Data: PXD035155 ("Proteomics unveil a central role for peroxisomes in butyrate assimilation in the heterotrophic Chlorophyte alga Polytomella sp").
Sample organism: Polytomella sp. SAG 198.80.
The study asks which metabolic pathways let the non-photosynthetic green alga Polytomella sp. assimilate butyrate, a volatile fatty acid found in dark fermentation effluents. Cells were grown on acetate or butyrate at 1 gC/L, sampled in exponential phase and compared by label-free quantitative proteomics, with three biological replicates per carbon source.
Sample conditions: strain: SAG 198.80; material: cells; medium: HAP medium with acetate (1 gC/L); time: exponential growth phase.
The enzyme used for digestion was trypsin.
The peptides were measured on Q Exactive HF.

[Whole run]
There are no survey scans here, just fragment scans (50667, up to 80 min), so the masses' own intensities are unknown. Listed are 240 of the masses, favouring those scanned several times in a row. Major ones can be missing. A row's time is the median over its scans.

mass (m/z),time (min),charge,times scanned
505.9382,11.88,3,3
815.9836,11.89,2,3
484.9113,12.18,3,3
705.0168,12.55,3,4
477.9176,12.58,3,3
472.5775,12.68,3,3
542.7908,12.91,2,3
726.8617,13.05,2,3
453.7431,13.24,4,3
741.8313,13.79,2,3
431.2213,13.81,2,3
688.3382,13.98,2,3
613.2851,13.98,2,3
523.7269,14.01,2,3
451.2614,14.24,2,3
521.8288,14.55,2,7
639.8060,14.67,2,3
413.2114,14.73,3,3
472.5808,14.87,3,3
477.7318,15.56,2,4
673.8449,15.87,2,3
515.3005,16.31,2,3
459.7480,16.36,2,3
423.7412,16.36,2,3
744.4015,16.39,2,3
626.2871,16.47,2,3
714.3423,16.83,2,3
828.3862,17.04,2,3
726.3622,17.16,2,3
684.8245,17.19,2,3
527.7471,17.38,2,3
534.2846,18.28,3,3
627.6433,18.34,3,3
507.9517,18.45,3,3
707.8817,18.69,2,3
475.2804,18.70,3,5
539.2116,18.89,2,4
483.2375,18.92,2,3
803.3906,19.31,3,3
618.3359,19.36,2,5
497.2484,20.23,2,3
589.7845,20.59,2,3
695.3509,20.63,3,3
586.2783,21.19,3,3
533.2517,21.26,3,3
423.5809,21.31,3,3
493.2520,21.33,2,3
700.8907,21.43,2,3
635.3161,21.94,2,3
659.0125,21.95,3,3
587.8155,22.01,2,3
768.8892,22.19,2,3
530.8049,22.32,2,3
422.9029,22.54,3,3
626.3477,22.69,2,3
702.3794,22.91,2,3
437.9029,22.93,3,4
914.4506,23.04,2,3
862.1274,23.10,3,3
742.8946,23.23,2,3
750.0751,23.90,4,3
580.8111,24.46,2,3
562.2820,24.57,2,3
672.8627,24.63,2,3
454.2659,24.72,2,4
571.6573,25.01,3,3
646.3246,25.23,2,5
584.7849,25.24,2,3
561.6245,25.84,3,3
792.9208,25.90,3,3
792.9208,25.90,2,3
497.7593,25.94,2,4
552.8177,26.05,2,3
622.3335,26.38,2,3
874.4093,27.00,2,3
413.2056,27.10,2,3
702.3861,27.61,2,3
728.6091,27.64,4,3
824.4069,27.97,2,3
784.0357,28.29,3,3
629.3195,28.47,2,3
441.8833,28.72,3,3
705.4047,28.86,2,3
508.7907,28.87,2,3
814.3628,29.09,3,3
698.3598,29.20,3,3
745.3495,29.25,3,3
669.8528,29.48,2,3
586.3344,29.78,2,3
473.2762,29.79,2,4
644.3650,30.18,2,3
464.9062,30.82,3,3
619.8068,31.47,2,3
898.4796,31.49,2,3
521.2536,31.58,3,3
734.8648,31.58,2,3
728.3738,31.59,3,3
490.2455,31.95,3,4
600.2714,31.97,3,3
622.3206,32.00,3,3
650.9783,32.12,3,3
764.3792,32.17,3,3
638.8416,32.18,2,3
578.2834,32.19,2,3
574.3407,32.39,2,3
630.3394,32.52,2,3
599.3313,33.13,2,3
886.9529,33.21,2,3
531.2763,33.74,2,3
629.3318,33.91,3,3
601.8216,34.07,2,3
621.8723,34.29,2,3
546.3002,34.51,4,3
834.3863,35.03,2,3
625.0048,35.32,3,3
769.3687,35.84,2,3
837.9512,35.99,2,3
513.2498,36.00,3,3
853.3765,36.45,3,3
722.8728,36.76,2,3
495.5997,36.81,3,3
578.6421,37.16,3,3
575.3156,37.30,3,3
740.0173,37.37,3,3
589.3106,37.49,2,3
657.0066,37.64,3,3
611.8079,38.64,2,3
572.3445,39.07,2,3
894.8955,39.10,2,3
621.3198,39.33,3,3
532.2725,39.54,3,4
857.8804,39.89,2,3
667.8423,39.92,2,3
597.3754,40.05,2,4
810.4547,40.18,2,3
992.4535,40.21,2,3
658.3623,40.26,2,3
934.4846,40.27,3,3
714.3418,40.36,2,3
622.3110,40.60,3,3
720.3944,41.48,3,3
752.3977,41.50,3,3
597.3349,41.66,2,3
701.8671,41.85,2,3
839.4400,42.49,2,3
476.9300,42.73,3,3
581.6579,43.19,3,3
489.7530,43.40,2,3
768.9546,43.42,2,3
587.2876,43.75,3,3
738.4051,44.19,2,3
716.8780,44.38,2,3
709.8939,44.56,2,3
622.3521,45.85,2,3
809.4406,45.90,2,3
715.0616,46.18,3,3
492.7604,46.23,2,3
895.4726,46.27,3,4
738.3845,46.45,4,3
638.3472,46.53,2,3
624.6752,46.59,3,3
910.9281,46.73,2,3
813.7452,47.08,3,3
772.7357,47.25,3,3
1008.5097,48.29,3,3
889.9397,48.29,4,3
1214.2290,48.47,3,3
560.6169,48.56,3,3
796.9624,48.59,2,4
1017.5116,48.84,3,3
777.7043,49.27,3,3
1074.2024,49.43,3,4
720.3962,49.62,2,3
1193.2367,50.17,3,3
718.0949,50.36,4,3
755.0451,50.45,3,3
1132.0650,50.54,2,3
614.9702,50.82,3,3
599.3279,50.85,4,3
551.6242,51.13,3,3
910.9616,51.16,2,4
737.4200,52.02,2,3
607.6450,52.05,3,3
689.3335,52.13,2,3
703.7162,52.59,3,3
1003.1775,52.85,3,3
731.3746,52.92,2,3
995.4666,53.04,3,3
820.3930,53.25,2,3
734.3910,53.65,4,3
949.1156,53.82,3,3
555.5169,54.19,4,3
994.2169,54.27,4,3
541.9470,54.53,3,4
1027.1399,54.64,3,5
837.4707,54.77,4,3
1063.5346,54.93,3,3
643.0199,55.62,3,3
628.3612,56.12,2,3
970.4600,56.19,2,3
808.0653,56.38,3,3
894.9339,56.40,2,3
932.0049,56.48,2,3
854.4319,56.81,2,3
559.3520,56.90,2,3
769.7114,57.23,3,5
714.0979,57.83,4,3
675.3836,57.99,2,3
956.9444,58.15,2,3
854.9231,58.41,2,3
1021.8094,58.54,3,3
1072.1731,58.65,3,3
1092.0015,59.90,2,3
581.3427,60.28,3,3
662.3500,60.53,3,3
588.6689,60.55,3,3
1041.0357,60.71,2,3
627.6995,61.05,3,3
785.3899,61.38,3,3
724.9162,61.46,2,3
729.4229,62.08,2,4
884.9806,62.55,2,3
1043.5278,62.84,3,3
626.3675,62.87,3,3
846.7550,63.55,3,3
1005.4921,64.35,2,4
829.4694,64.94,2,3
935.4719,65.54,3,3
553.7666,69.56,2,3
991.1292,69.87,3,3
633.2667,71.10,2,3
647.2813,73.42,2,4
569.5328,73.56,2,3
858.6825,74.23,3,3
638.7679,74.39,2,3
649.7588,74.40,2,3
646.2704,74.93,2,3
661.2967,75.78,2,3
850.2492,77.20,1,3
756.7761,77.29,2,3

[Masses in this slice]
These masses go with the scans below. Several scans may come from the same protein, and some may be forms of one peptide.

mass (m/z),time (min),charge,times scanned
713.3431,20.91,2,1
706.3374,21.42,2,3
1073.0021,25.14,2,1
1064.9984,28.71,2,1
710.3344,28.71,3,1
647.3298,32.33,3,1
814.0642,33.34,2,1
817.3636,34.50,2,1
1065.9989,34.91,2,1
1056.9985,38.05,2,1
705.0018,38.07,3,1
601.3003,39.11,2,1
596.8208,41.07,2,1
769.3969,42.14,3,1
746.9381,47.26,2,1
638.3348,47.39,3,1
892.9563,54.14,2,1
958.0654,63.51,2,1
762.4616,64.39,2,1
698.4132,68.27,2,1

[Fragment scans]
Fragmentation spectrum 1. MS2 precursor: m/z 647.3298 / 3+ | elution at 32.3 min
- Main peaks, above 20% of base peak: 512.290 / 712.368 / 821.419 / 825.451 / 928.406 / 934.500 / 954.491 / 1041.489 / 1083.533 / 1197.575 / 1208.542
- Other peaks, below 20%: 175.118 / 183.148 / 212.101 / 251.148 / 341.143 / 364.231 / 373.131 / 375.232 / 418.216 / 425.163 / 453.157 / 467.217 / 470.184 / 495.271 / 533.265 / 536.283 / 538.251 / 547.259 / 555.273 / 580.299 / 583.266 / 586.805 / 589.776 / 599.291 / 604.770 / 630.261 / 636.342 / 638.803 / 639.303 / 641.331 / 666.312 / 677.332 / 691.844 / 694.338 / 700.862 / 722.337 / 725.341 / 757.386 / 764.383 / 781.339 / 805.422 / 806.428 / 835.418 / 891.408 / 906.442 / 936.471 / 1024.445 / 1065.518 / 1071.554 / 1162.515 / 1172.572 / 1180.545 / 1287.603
Rank 1: EAEPILDTHLGQGSVAFR
Posterior probability: 85%
Runners-up: none
Peaks accounted for:
175.12  y1 +R
636.34  y6
821.42  y8 +GQ
934.50  y9 +L
1071.55  y10 +H
536.28  y10 2+
586.81  y11 2+ +T
700.86  y13 2+ +LD
1287.60  b12-NH3
641.33  p-H2O 3+

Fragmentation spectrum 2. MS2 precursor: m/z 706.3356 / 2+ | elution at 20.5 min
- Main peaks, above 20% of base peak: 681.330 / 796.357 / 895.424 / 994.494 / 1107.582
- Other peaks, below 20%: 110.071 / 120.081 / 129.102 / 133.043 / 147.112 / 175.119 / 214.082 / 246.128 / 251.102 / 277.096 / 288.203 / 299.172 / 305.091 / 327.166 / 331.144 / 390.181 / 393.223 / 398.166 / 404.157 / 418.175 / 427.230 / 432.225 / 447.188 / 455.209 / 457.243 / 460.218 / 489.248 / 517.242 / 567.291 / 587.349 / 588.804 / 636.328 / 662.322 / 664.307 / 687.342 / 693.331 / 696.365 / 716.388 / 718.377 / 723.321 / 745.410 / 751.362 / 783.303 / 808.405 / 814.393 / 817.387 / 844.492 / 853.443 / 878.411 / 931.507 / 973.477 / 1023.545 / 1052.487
Rank 1: SGC[+57.0215]IVVDNSSAFR
Posterior probability: 99%
Runners-up: none
Peaks accounted for:
175.12  y1 +R
393.22  y3 +AF
567.29  y5 +SS
681.33  y6 +N
796.36  y7 +D
895.42  y8 +V
994.49  y9 +V
1107.58  y10 +I
305.09  b3 +SGC[+57.0215]
418.18  b4 +I
517.24  b5 +V
664.31  y6-NH3
277.10  a3
390.18  a4
489.25  a5
331.14  internal-GC[+57.0215]I
120.08  immonium F
133.04  immonium C(cam)

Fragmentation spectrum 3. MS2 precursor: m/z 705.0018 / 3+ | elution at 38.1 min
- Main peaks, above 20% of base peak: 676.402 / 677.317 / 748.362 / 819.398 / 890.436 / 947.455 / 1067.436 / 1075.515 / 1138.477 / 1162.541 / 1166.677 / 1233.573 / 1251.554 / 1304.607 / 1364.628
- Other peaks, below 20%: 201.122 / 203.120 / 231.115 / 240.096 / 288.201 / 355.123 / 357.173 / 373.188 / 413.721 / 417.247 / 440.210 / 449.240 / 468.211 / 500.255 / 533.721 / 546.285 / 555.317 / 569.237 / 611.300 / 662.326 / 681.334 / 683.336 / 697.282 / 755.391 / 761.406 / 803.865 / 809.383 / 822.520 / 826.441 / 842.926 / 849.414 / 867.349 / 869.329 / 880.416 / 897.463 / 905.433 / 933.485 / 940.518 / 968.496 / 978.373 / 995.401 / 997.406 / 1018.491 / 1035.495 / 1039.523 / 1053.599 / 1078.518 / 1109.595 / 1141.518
Rank 1: MVVSTYQAASGAGAAAMEELR
Posterior probability: 99%
Runners-up: none
Peaks accounted for:
288.20  y2 +LR
417.25  y3 +E
546.29  y4 +E
677.32  y5 +M
748.36  y6 +A
819.40  y7 +A
890.44  y8 +A
947.46  y9 +G
1018.49  y10 +A
1075.52  y11 +G
1162.54  y12 +S
1233.57  y13 +A
1304.61  y14 +A
231.12  b2 +MV
809.38  b7
880.42  b8 +A
500.26  b5-H2O
203.12  a2

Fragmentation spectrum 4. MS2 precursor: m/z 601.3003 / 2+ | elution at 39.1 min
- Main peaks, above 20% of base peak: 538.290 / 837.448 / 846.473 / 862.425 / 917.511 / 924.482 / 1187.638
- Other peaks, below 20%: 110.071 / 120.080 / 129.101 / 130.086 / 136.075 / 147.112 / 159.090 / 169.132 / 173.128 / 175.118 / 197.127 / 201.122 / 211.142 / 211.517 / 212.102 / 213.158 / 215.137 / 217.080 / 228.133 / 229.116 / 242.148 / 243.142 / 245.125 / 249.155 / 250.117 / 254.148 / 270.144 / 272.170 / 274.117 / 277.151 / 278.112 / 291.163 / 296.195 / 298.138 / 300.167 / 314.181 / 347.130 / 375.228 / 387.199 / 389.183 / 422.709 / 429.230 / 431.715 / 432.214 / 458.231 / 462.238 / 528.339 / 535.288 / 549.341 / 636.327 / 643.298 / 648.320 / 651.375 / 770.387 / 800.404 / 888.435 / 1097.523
Rank 1: NYSWLYLSR
Posterior probability: 99%
Runners-up: none
Peaks accounted for:
175.12  y1 +R
375.23  y3 +LS
538.29  y4 +Y
651.38  y5 +L
837.45  y6 +W
924.48  y7 +S
278.11  b2 +NY
245.13  y2-NH3
347.13  b3-H2O
250.12  a2
387.20  internal-SWL
136.08  immonium Y
159.09  immonium W
Probable second peptide in the scan: DTVLALGGGVAPAEVFKR/3 at m/z 600.67, with b2 217.08, b4 429.23, y4 549.34, y7 846.47, y8 917.51, y12 1187.64

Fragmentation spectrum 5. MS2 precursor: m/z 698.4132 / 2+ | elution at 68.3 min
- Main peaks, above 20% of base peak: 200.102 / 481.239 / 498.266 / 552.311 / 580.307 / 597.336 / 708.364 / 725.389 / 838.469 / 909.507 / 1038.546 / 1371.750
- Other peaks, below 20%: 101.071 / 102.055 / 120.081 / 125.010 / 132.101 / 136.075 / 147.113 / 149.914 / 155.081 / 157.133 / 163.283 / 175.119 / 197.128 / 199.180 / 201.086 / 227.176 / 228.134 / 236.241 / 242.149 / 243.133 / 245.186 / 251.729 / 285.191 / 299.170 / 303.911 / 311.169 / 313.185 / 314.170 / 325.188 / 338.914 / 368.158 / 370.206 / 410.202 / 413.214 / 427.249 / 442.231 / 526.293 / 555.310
Rank 1: GAALNAVQIAELLL
Posterior probability: 99%
Runners-up: none
Peaks accounted for:
132.10  y1 +L
245.19  y2 +L
200.10  b3 +GAA
313.19  b4 +L
498.27  b6 +NA
597.34  b7 +V
725.39  b8 +Q
838.47  b9 +I
909.51  b10 +A
1038.55  b11 +E
227.18  y2-H2O
410.20  b5-NH3
481.24  b6-NH3
580.31  b7-NH3
708.36  b8-NH3
101.07  a2
285.19  a4
201.09  internal-AE
228.13  internal-LN
242.15  internal-QI
243.13  internal-EL
299.17  internal-ALN
314.17  internal-IAE
370.21  internal-AALN
413.21  internal-NAVQ
102.06  immonium E

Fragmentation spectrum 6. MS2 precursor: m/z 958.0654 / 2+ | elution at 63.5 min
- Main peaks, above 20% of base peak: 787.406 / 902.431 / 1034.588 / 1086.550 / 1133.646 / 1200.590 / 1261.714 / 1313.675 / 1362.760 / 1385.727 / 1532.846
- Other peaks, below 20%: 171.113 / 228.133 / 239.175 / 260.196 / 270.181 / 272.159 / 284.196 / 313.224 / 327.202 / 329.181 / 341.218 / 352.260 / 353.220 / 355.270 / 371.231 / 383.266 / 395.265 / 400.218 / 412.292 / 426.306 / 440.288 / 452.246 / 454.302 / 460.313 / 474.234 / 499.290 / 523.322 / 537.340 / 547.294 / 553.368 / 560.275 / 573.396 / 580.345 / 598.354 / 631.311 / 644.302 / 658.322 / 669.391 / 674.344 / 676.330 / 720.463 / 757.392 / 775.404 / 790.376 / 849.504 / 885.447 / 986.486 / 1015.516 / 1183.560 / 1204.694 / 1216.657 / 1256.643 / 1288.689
Rank 1: VAIVGITGAVGQEFLTVLK
Posterior probability: 99%
Runners-up: none
Peaks accounted for:
260.20  y2 +LK
460.31  y4 +TV
573.40  y5 +L
720.46  y6 +F
849.50  y7 +E
1034.59  y9 +GQ
1133.65  y10 +V
1204.69  y11 +A
1261.71  y12 +G
1362.76  y13 +T
1532.85  y15 +GI
171.11  b2 +VA
284.20  b3 +I
383.27  b4 +V
440.29  b5 +G
553.37  b6 +I
355.27  a4
412.29  a5
228.13  internal-GAV
270.18  internal-IVG
272.16  internal-GIT
329.18  internal-GITG
341.22  internal-AIVG
371.23  internal-VGIT

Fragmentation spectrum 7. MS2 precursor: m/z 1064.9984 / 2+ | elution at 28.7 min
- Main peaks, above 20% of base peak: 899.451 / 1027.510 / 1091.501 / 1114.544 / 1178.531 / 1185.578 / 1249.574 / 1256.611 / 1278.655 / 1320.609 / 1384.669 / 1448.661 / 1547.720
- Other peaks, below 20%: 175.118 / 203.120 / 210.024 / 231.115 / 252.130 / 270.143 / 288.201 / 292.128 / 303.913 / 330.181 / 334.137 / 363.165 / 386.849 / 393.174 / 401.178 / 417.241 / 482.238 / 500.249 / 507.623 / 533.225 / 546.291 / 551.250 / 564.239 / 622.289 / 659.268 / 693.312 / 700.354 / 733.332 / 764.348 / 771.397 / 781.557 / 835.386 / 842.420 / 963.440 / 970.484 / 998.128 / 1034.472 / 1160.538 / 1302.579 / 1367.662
Relative to scan 3, the neutral mass is about 16.00 Da heavier. The peaks in common include scan 3's b2, y2, y3 and y4. Shifted by that mass: that scan's y5 to 693.31, y6 to 764.35, y7 to 835.39, y9 to 963.44, y10 to 1034.47.
Rank 1: MVVSTYQAASGAGAAAM[+15.9949]EELR
Posterior probability: 99%
Runners-up: none
Peaks accounted for:
175.12  y1 +R
288.20  y2 +L
417.24  y3 +E
546.29  y4 +E
693.31  y5 +M[+15.9949]
764.35  y6 +A
835.39  y7 +A
963.44  y9 +GA
1034.47  y10 +A
1091.50  y11 +G
1178.53  y12 +S
1249.57  y13 +A
1320.61  y14 +A
1448.66  y15 +Q
231.12  b2 +MV
330.18  b3 +V
700.35  y6-CH4SO
899.45  y9-CH4SO
970.48  y10-CH4SO
1027.51  y11-CH4SO
1160.54  y12-H2O
1185.58  y13-CH4SO
1256.61  y14-CH4SO
1302.58  y14-H2O
1384.67  y15-CH4SO
1547.72  y16-CH4SO
500.25  b5-H2O
203.12  a2
393.17  internal-TYQ

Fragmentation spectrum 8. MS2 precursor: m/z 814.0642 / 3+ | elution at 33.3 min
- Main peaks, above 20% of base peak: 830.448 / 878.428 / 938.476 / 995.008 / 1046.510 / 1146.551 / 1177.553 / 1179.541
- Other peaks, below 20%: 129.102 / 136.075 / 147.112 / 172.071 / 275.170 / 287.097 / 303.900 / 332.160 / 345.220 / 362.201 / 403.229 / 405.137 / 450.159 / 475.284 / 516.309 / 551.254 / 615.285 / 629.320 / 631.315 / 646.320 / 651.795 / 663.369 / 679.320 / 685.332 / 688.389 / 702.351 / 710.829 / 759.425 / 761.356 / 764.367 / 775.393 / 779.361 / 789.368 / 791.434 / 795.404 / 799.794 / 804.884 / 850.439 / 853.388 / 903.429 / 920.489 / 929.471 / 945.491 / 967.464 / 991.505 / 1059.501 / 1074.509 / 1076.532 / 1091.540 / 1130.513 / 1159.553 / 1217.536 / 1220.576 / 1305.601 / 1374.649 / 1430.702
Rank 1: NGDYLPTRFEAQTDAANVISGAK as its M+2 isotope
Posterior probability: 99%
Runners-up: none
Peaks accounted for:
147.11  y1 +K
275.17  y3 +GA
362.20  y4 +S
475.28  y5 +I
688.39  y7 +NV
759.43  y8 +A
945.49  y10 +DA
938.48  y18 2+
995.01  y19 2+ +L
1076.53  y20 2+ +Y
172.07  b2 +NG
287.10  b3 +D
450.16  b4 +Y
1146.55  b22 2+
129.10  y1-H2O
679.32  y14-NH3 2+
929.47  y18-H2O 2+
1046.51  b9-H2O
1374.65  b12-H2O
631.32  internal-PTRFE
702.35  internal-PTRFEA
136.08  immonium Y

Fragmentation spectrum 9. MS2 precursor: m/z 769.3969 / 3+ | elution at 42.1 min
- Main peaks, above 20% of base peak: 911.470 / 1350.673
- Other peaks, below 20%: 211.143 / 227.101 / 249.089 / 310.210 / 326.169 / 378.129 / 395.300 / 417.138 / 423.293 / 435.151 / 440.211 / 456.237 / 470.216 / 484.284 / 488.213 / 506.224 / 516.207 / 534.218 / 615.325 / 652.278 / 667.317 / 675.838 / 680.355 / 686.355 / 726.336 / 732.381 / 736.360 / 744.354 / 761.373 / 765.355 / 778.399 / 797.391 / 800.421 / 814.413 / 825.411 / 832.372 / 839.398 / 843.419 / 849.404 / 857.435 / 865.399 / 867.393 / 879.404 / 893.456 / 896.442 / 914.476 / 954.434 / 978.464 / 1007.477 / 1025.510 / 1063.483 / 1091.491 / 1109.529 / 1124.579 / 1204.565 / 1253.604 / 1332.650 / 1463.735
Rank 1: M[+15.9949]TEGVPLVIPEVNPQAMSHIK
Posterior probability: 99%
Runners-up: none
Peaks accounted for:
484.28  y4
615.33  y5 +M
686.36  y6 +A
814.41  y7 +Q
911.47  y8 +P
456.24  y8 2+
1025.51  y9 +N
1124.58  y10 +V
1350.67  y12 +PE
675.84  y12 2+
732.38  y13 2+ +I
249.09  b2 +M[+15.9949]T
378.13  b3 +E
435.15  b4 +G
534.22  b5 +V
744.35  b7 +PL
843.42  b8 +V
797.39  y7-NH3
893.46  y8-H2O
1332.65  y12-H2O
417.14  b4-H2O
516.21  b5-H2O
680.36  b7-CH4SO
726.34  b7-H2O
825.41  b8-H2O
506.22  a5
211.14  internal-PL
227.10  internal-PE
310.21  internal-VPL
326.17  internal-PEV
423.29  internal-PLVI
440.21  internal-PEVN
652.28  internal-PQAMSH

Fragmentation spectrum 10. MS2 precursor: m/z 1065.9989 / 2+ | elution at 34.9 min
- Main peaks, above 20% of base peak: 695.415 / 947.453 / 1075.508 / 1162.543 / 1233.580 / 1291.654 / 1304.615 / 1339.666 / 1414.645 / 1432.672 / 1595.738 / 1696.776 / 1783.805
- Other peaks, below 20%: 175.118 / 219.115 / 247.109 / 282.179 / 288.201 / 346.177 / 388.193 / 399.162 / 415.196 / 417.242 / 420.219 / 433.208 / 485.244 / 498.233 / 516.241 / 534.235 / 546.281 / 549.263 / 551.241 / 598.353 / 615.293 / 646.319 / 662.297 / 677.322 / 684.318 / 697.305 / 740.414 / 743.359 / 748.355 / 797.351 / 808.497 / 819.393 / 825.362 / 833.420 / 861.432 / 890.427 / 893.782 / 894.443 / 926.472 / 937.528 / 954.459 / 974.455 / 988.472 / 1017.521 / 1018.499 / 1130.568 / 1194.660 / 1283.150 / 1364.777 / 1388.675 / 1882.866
Rank 1: M[+15.9949]VVSTYQAASGAGAAAMEELR as its M+2 isotope
Posterior probability: 99%
Runners-up: none
Peaks accounted for:
175.12  y1 +R
288.20  y2 +L
417.24  y3 +E
546.28  y4 +E
677.32  y5 +M
748.36  y6 +A
819.39  y7 +A
890.43  y8 +A
947.45  y9 +G
1018.50  y10 +A
1075.51  y11 +G
1162.54  y12 +S
1233.58  y13 +A
1304.62  y14 +A
1432.67  y15 +Q
1595.74  y16 +Y
1696.78  y17 +T
1783.81  y18 +S
1882.87  y19 +V
247.11  b2 +M[+15.9949]V
346.18  b3 +V
433.21  b4 +S
282.18  b3-CH4SO
415.20  b4-H2O
516.24  b5-H2O
1388.68  b16-CH4SO
219.12  a2

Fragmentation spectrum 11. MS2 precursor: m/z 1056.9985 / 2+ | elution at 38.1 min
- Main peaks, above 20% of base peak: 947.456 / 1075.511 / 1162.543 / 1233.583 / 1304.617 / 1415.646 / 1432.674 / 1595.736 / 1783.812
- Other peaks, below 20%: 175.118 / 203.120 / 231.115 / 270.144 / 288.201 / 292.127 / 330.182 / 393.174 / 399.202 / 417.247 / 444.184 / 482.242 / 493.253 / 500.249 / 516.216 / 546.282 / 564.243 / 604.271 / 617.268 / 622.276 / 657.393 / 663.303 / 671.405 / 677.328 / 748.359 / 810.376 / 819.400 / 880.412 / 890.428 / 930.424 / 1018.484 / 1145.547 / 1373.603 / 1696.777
The same neutral mass as scan 3, at another charge and at about the same time. Recurring here: scan 3's y7, y8, y9, y10, y11, y12, y13 and y14.
Rank 1: MVVSTYQAASGAGAAAMEELR
Posterior probability: 99%
Runners-up: none
Peaks accounted for:
175.12  y1 +R
288.20  y2 +L
417.25  y3 +E
546.28  y4 +E
677.33  y5 +M
748.36  y6 +A
819.40  y7 +A
890.43  y8 +A
947.46  y9 +G
1018.48  y10 +A
1075.51  y11 +G
1162.54  y12 +S
1233.58  y13 +A
1304.62  y14 +A
1432.67  y15 +Q
1595.74  y16 +Y
1783.81  y18 +ST
231.12  b2 +MV
330.18  b3 +V
880.41  b8
930.42  y9-NH3
1415.65  y15-NH3
399.20  b4-H2O
500.25  b5-H2O
203.12  a2
292.13  internal-YQ
393.17  internal-TYQ

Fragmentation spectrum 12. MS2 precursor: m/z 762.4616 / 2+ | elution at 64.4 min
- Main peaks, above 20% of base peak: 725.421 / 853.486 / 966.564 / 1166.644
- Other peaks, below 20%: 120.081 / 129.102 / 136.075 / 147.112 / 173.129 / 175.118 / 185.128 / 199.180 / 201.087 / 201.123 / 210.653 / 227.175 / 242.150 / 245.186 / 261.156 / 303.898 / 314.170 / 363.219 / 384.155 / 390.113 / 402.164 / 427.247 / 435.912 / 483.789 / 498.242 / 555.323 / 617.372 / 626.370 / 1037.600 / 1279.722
Relative to scan 5, the neutral mass is about 128.10 Da heavier. The peaks in common include scan 5's y2. Shifted by that mass: scan 5's b6 to 626.37 (b7 here), b7 to 725.42 (b8 here), b8 to 853.49 (b9 here), b9 to 966.56 (b10 here), b10 to 1037.60 (b11 here).
Rank 1: KGAALNAVQIAELLL
Posterior probability: 99%
Runners-up: none
Peaks accounted for:
245.19  y2 +LL
555.32  b6
626.37  b7 +A
725.42  b8 +V
363.22  b8 2+
853.49  b9 +Q
427.25  b9 2+
966.56  b10 +I
483.79  b10 2+
1037.60  b11 +A
1166.64  b12 +E
1279.72  b13 +L
227.18  y2-H2O
185.13  internal-AL
201.09  internal-AE
242.15  internal-QI
314.17  internal-IAE

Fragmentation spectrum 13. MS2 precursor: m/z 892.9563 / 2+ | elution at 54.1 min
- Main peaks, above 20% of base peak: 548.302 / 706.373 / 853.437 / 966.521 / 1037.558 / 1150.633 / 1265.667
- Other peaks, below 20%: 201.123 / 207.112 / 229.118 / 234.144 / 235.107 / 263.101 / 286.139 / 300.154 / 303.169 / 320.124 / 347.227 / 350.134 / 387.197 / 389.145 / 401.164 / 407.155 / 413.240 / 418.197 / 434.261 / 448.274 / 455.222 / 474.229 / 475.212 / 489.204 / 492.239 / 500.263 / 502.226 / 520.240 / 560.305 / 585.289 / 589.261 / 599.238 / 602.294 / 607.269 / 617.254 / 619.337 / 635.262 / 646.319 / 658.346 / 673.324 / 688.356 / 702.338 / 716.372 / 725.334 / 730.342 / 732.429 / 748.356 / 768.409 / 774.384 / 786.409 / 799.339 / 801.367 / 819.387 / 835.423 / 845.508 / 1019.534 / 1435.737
Rank 1: SFDGIDIALFSAGGSISK
Posterior probability: 99%
Runners-up: none
Peaks accounted for:
234.14  y2 +SK
347.23  y3 +I
434.26  y4 +S
548.30  y6 +GG
619.34  y7 +A
706.37  y8 +S
853.44  y9 +F
966.52  y10 +L
1037.56  y11 +A
1150.63  y12 +I
1265.67  y13 +D
235.11  b2 +SF
350.13  b3 +D
407.16  b4 +G
520.24  b5 +I
635.26  b6 +D
819.39  b8 +IA
688.36  y8-H2O
835.42  y9-H2O
389.15  b4-H2O
502.23  b5-H2O
617.25  b6-H2O
730.34  b7-H2O
801.37  b8-H2O
207.11  a2
607.27  a6
201.12  internal-SI
229.12  internal-ID
263.10  internal-FD
286.14  internal-DGI
300.15  internal-DIA
320.12  internal-FDG
401.16  internal-DGID
413.24  internal-IDIA

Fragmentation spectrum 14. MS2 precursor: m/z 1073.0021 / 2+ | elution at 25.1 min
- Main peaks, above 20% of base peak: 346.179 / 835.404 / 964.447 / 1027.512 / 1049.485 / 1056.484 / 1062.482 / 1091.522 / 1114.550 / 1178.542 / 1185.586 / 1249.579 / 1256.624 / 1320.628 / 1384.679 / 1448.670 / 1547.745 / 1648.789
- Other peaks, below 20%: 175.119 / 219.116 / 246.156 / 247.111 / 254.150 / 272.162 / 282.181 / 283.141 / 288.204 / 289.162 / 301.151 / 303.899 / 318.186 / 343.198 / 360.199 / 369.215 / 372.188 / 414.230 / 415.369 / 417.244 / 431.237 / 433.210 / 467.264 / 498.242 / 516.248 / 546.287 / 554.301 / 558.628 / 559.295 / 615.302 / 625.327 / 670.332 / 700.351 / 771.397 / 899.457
Compared with scan 7, this peptide measures about 16.01 Da heavier. Recurring here: scan 7's y3, y4, y7, y11, y12, y13, y14 and y15. Shifted by that mass: that scan's b3 to 346.18.
Rank 1: M[+15.9949]VVSTYQAASGAGAAAM[+15.9949]EELR
Posterior probability: 99%
Runners-up: none
Peaks accounted for:
175.12  y1 +R
288.20  y2 +L
417.24  y3 +E
546.29  y4 +E
835.40  y7 +AAM[+15.9949]
1091.52  y11
1178.54  y12 +S
1249.58  y13 +A
1320.63  y14 +A
1448.67  y15 +Q
247.11  b2 +M[+15.9949]V
346.18  b3 +V
433.21  b4 +S
771.40  y7-CH4SO
899.46  y9-CH4SO
1027.51  y11-CH4SO
1114.55  y12-CH4SO
1185.59  y13-CH4SO
1256.62  y14-CH4SO
1384.68  y15-CH4SO
1547.75  y16-CH4SO
1648.79  y17-CH4SO
282.18  b3-CH4SO
369.22  b4-CH4SO
516.25  b5-H2O
219.12  a2
318.19  a3

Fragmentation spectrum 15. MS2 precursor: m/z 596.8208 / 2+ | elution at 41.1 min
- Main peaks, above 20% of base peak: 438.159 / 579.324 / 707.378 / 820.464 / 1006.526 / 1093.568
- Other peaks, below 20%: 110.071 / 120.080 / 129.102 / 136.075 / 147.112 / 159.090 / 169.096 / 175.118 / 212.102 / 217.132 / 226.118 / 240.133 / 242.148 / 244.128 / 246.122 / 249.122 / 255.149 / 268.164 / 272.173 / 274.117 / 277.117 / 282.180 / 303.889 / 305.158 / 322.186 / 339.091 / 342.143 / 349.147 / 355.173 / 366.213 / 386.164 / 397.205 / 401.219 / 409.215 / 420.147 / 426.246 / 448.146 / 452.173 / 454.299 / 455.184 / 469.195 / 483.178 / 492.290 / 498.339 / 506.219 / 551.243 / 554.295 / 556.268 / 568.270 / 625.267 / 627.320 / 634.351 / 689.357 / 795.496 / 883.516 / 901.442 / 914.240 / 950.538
Rank 1: VSWIQSAVFR
Posterior probability: 99%
Runners-up: none
Peaks accounted for:
175.12  y1 +R
322.19  y2 +F
492.29  y4 +AV
579.32  y5 +S
707.38  y6 +Q
820.46  y7 +I
1093.57  y9 +SW
305.16  y2-NH3
169.10  b2-H2O
355.17  b3-H2O
242.15  internal-IQ
246.12  internal-SW-CO
274.12  internal-SW
120.08  immonium F
159.09  immonium W

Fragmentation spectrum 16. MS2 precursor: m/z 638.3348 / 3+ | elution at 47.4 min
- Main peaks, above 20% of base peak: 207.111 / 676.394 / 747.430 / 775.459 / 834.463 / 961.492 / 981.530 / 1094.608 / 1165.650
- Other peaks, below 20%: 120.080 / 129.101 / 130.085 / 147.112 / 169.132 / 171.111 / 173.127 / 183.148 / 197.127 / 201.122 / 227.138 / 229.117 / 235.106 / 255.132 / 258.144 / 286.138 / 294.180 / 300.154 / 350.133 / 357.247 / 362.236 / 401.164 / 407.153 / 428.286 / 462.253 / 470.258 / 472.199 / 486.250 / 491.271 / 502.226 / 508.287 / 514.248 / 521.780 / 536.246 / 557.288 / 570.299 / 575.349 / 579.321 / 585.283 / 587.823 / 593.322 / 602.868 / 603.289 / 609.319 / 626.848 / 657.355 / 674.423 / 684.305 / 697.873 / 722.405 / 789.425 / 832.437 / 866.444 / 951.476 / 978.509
Compared with scan 13, this peptide measures about 128.08 Da heavier. Shared peaks include that scan's b2, b3 and b4. Moved by the same mass: scan 13's y2 to 362.24 (y3 here), y6 to 676.39 (y7 here), y7 to 747.43 (y8 here), y8 to 834.46 (y9 here), y9 to 981.53 (y10 here).
Rank 1: SFDGIDIALFSAGGSISKK
Posterior probability: 99%
Runners-up: none
Peaks accounted for:
147.11  y1 +K
362.24  y3 +SK
676.39  y7
747.43  y8 +A
834.46  y9 +S
981.53  y10 +F
491.27  y10 2+
1094.61  y11 +L
1165.65  y12 +A
235.11  b2 +SF
350.13  b3 +D
407.15  b4 +G
129.10  y1-H2O
130.09  y1-NH3
502.23  b5-H2O
207.11  a2
171.11  internal-GI
173.13  internal-SI-CO
201.12  internal-SI
229.12  internal-ID
258.14  internal-GSI
286.14  internal-DGI
300.15  internal-DIA
401.16  internal-DGID
120.08  immonium F

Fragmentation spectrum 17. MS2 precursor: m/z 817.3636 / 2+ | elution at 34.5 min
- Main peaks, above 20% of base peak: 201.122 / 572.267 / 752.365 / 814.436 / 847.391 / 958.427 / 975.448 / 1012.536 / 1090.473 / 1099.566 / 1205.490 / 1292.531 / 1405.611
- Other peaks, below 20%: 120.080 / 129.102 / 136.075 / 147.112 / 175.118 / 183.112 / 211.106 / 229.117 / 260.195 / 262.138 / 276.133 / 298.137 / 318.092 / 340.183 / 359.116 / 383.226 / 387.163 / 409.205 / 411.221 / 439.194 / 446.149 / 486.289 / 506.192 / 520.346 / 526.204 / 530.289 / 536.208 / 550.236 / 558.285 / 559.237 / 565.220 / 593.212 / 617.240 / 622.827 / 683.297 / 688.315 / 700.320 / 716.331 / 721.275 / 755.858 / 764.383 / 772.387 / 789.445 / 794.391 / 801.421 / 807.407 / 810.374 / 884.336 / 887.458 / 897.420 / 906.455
Rank 1: EVLSDDQFQYFDK
Posterior probability: 99%
Runners-up: none
Peaks accounted for:
147.11  y1 +K
262.14  y2 +D
409.21  y3 +F
572.27  y4 +Y
700.32  y5 +Q
847.39  y6 +F
975.45  y7 +Q
1090.47  y8 +D
1205.49  y9 +D
1292.53  y10 +S
1405.61  y11 +L
229.12  b2 +EV
129.10  y1-H2O
683.30  y5-NH3
958.43  y7-NH3
211.11  b2-H2O
411.22  b4-H2O
201.12  a2
276.13  internal-QF
318.09  internal-SDD
359.12  internal-DDQ
439.19  internal-FQY
446.15  internal-SDDQ
120.08  immonium F
136.08  immonium Y

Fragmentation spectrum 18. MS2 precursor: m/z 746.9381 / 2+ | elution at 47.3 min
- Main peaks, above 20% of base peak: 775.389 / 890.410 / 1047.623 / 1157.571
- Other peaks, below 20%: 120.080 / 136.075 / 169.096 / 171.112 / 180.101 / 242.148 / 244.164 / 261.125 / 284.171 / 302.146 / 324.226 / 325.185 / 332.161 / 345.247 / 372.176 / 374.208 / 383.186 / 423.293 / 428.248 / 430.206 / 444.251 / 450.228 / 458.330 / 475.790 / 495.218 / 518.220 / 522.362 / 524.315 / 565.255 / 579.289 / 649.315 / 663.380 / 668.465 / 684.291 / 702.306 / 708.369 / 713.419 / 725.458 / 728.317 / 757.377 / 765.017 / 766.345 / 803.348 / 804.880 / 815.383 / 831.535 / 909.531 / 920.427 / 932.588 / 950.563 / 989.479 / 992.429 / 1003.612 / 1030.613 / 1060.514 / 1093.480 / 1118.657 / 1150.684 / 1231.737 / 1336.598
Rank 1: LM[+15.9949]LAPPQILNPLR as its M+1 isotope
Posterior probability: 75%
Runners-up: none
Peaks accounted for:
725.46  y6
950.56  y8 +PQ
475.79  y8 2+
1047.62  y9 +P
524.32  y9 2+
1118.66  y10 +A
1231.74  y11 +L
261.13  b2 +LM[+15.9949]
374.21  b3 +L
325.19  internal-LNP
332.16  internal-M[+15.9949]LA
663.38  internal-PPQILN

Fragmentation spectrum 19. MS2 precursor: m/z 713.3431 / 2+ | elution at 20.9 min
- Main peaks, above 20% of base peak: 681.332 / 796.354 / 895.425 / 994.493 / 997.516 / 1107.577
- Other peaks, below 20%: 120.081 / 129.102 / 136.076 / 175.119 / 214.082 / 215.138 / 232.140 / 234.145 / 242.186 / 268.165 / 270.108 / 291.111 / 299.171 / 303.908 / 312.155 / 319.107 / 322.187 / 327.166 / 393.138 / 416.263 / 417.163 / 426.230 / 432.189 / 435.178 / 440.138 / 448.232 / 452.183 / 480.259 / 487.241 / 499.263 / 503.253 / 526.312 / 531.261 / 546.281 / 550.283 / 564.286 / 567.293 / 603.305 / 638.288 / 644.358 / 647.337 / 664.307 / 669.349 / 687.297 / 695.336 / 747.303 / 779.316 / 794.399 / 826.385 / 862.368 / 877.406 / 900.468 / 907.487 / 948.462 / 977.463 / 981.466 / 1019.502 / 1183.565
Compared with scan 2, the neutral mass is about 14.02 Da heavier. Recurring here: scan 2's y1, y5, y6, y7, y8, y9 and y10. Shifted by that mass: that scan's b3 to 319.11, b4 to 432.19, b5 to 531.26.
Rank 1: SGC[+71.0371]IVVDNSSAFR
Posterior probability: 75%
Runners-up: none
Peaks accounted for:
175.12  y1 +R
322.19  y2 +F
480.26  y4 +SA
567.29  y5 +S
681.33  y6 +N
796.35  y7 +D
895.43  y8 +V
994.49  y9 +V
1107.58  y10 +I
319.11  b3 +SGC[+71.0371]
432.19  b4 +I
531.26  b5 +V
664.31  y6-NH3
977.46  y9-NH3
291.11  a3
120.08  immonium F

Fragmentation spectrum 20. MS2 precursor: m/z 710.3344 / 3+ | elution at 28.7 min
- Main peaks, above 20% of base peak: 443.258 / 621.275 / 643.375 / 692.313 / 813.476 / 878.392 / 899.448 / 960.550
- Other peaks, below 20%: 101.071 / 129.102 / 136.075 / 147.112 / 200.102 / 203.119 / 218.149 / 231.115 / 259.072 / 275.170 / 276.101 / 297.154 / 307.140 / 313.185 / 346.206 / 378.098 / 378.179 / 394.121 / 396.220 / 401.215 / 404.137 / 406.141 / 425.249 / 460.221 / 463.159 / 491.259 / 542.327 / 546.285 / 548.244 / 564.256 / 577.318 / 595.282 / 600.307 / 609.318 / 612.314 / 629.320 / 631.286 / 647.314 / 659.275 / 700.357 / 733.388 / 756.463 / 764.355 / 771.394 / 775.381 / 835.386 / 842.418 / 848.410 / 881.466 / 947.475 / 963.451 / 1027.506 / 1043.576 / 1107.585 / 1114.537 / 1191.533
Same neutral mass as scan 7, at another charge and at about the same time. Shared peaks include that scan's b2, y4, y6, y7 and y9.
Rank 1: MVVSTYQAASGAGAAAM[+15.9949]EELR
Posterior probability: 90%
Runners-up: none
Peaks accounted for:
546.29  y4
764.36  y6 +AM[+15.9949]
835.39  y7 +A
963.45  y9 +GA
231.12  b2 +MV
629.32  y5-CH4SO
700.36  y6-CH4SO
771.39  y7-CH4SO
899.45  y9-CH4SO
1027.51  y11-CH4SO
1114.54  y12-CH4SO
203.12  a2
101.07  immonium Q
136.08  immonium Y

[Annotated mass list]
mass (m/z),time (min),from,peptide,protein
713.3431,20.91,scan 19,SGC[+71.0371]IVVDNSSAFR (uncertain),"aspartate-semialdehyde dehydrogenase (A0A7S0V6D5), if the peptide is right"
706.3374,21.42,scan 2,SGC[+57.0215]IVVDNSSAFR,aspartate-semialdehyde dehydrogenase (A0A7S0V6D5)
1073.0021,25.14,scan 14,M[+15.9949]VVSTYQAASGAGAAAM[+15.9949]EELR,aspartate-semialdehyde dehydrogenase (A0A7S0V6D5)
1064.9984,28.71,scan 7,MVVSTYQAASGAGAAAM[+15.9949]EELR,aspartate-semialdehyde dehydrogenase (A0A7S0V6D5)
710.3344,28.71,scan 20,MVVSTYQAASGAGAAAM[+15.9949]EELR,aspartate-semialdehyde dehydrogenase (A0A7S0V6D5)
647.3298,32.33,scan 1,EAEPILDTHLGQGSVAFR,GED domain-containing protein (A0A7S0UVU4)
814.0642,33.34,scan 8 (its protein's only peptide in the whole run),NGDYLPTRFEAQTDAANVISGAK as its M+2 isotope,26S proteasome non-ATPase regulatory subunit 4 homolog (A0A7S0UUQ9) (rests on one peptide)
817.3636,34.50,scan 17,EVLSDDQFQYFDK,GED domain-containing protein (A0A7S0UVU4)
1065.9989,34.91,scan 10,M[+15.9949]VVSTYQAASGAGAAAMEELR as its M+2 isotope,aspartate-semialdehyde dehydrogenase (A0A7S0V6D5)
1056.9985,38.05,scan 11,MVVSTYQAASGAGAAAMEELR,aspartate-semialdehyde dehydrogenase (A0A7S0V6D5)
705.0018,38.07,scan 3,MVVSTYQAASGAGAAAMEELR,aspartate-semialdehyde dehydrogenase (A0A7S0V6D5)
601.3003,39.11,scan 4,NYSWLYLSR,Serine/threonine-protein kinase RIO2 (A0A7S0UQG2)
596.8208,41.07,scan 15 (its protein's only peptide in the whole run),VSWIQSAVFR,Uncharacterized protein (A0A7S0V1G0) (rests on one peptide)
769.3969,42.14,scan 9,M[+15.9949]TEGVPLVIPEVNPQAMSHIK,aspartate-semialdehyde dehydrogenase (A0A7S0V6D5)
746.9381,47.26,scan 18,LM[+15.9949]LAPPQILNPLR as its M+1 isotope (uncertain),"GED domain-containing protein (A0A7S0UVU4), if the peptide is right"
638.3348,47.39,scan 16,SFDGIDIALFSAGGSISKK,aspartate-semialdehyde dehydrogenase (A0A7S0V6D5)
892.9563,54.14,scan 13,SFDGIDIALFSAGGSISK,aspartate-semialdehyde dehydrogenase (A0A7S0V6D5)
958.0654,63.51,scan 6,VAIVGITGAVGQEFLTVLK,aspartate-semialdehyde dehydrogenase (A0A7S0V6D5)
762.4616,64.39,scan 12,KGAALNAVQIAELLL,aspartate-semialdehyde dehydrogenase (A0A7S0V6D5)
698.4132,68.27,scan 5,GAALNAVQIAELLL,aspartate-semialdehyde dehydrogenase (A0A7S0V6D5)

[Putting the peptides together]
- Scans 1 and 17: 2 peptides of GED domain-containing protein (PPAR00522_LOCUS9764, A0A7S0UVU4, Polytomella parva). These scans cover residues 62-79 and 246-258 of its 303 residues. Scan 18 may belong here too.
- Scans 2, 3, 5, 6, 7, 9, 10, 11, 12, 13, 14, 16 and 20: 8 peptides of aspartate-semialdehyde dehydrogenase (PPAR00522_LOCUS15410, A0A7S0V6D5, Polytomella parva). These scans cover residues 35-53, 91-109, 117-150, 185-205 and 356-370 of its 370 residues. Scan 19 may belong here too.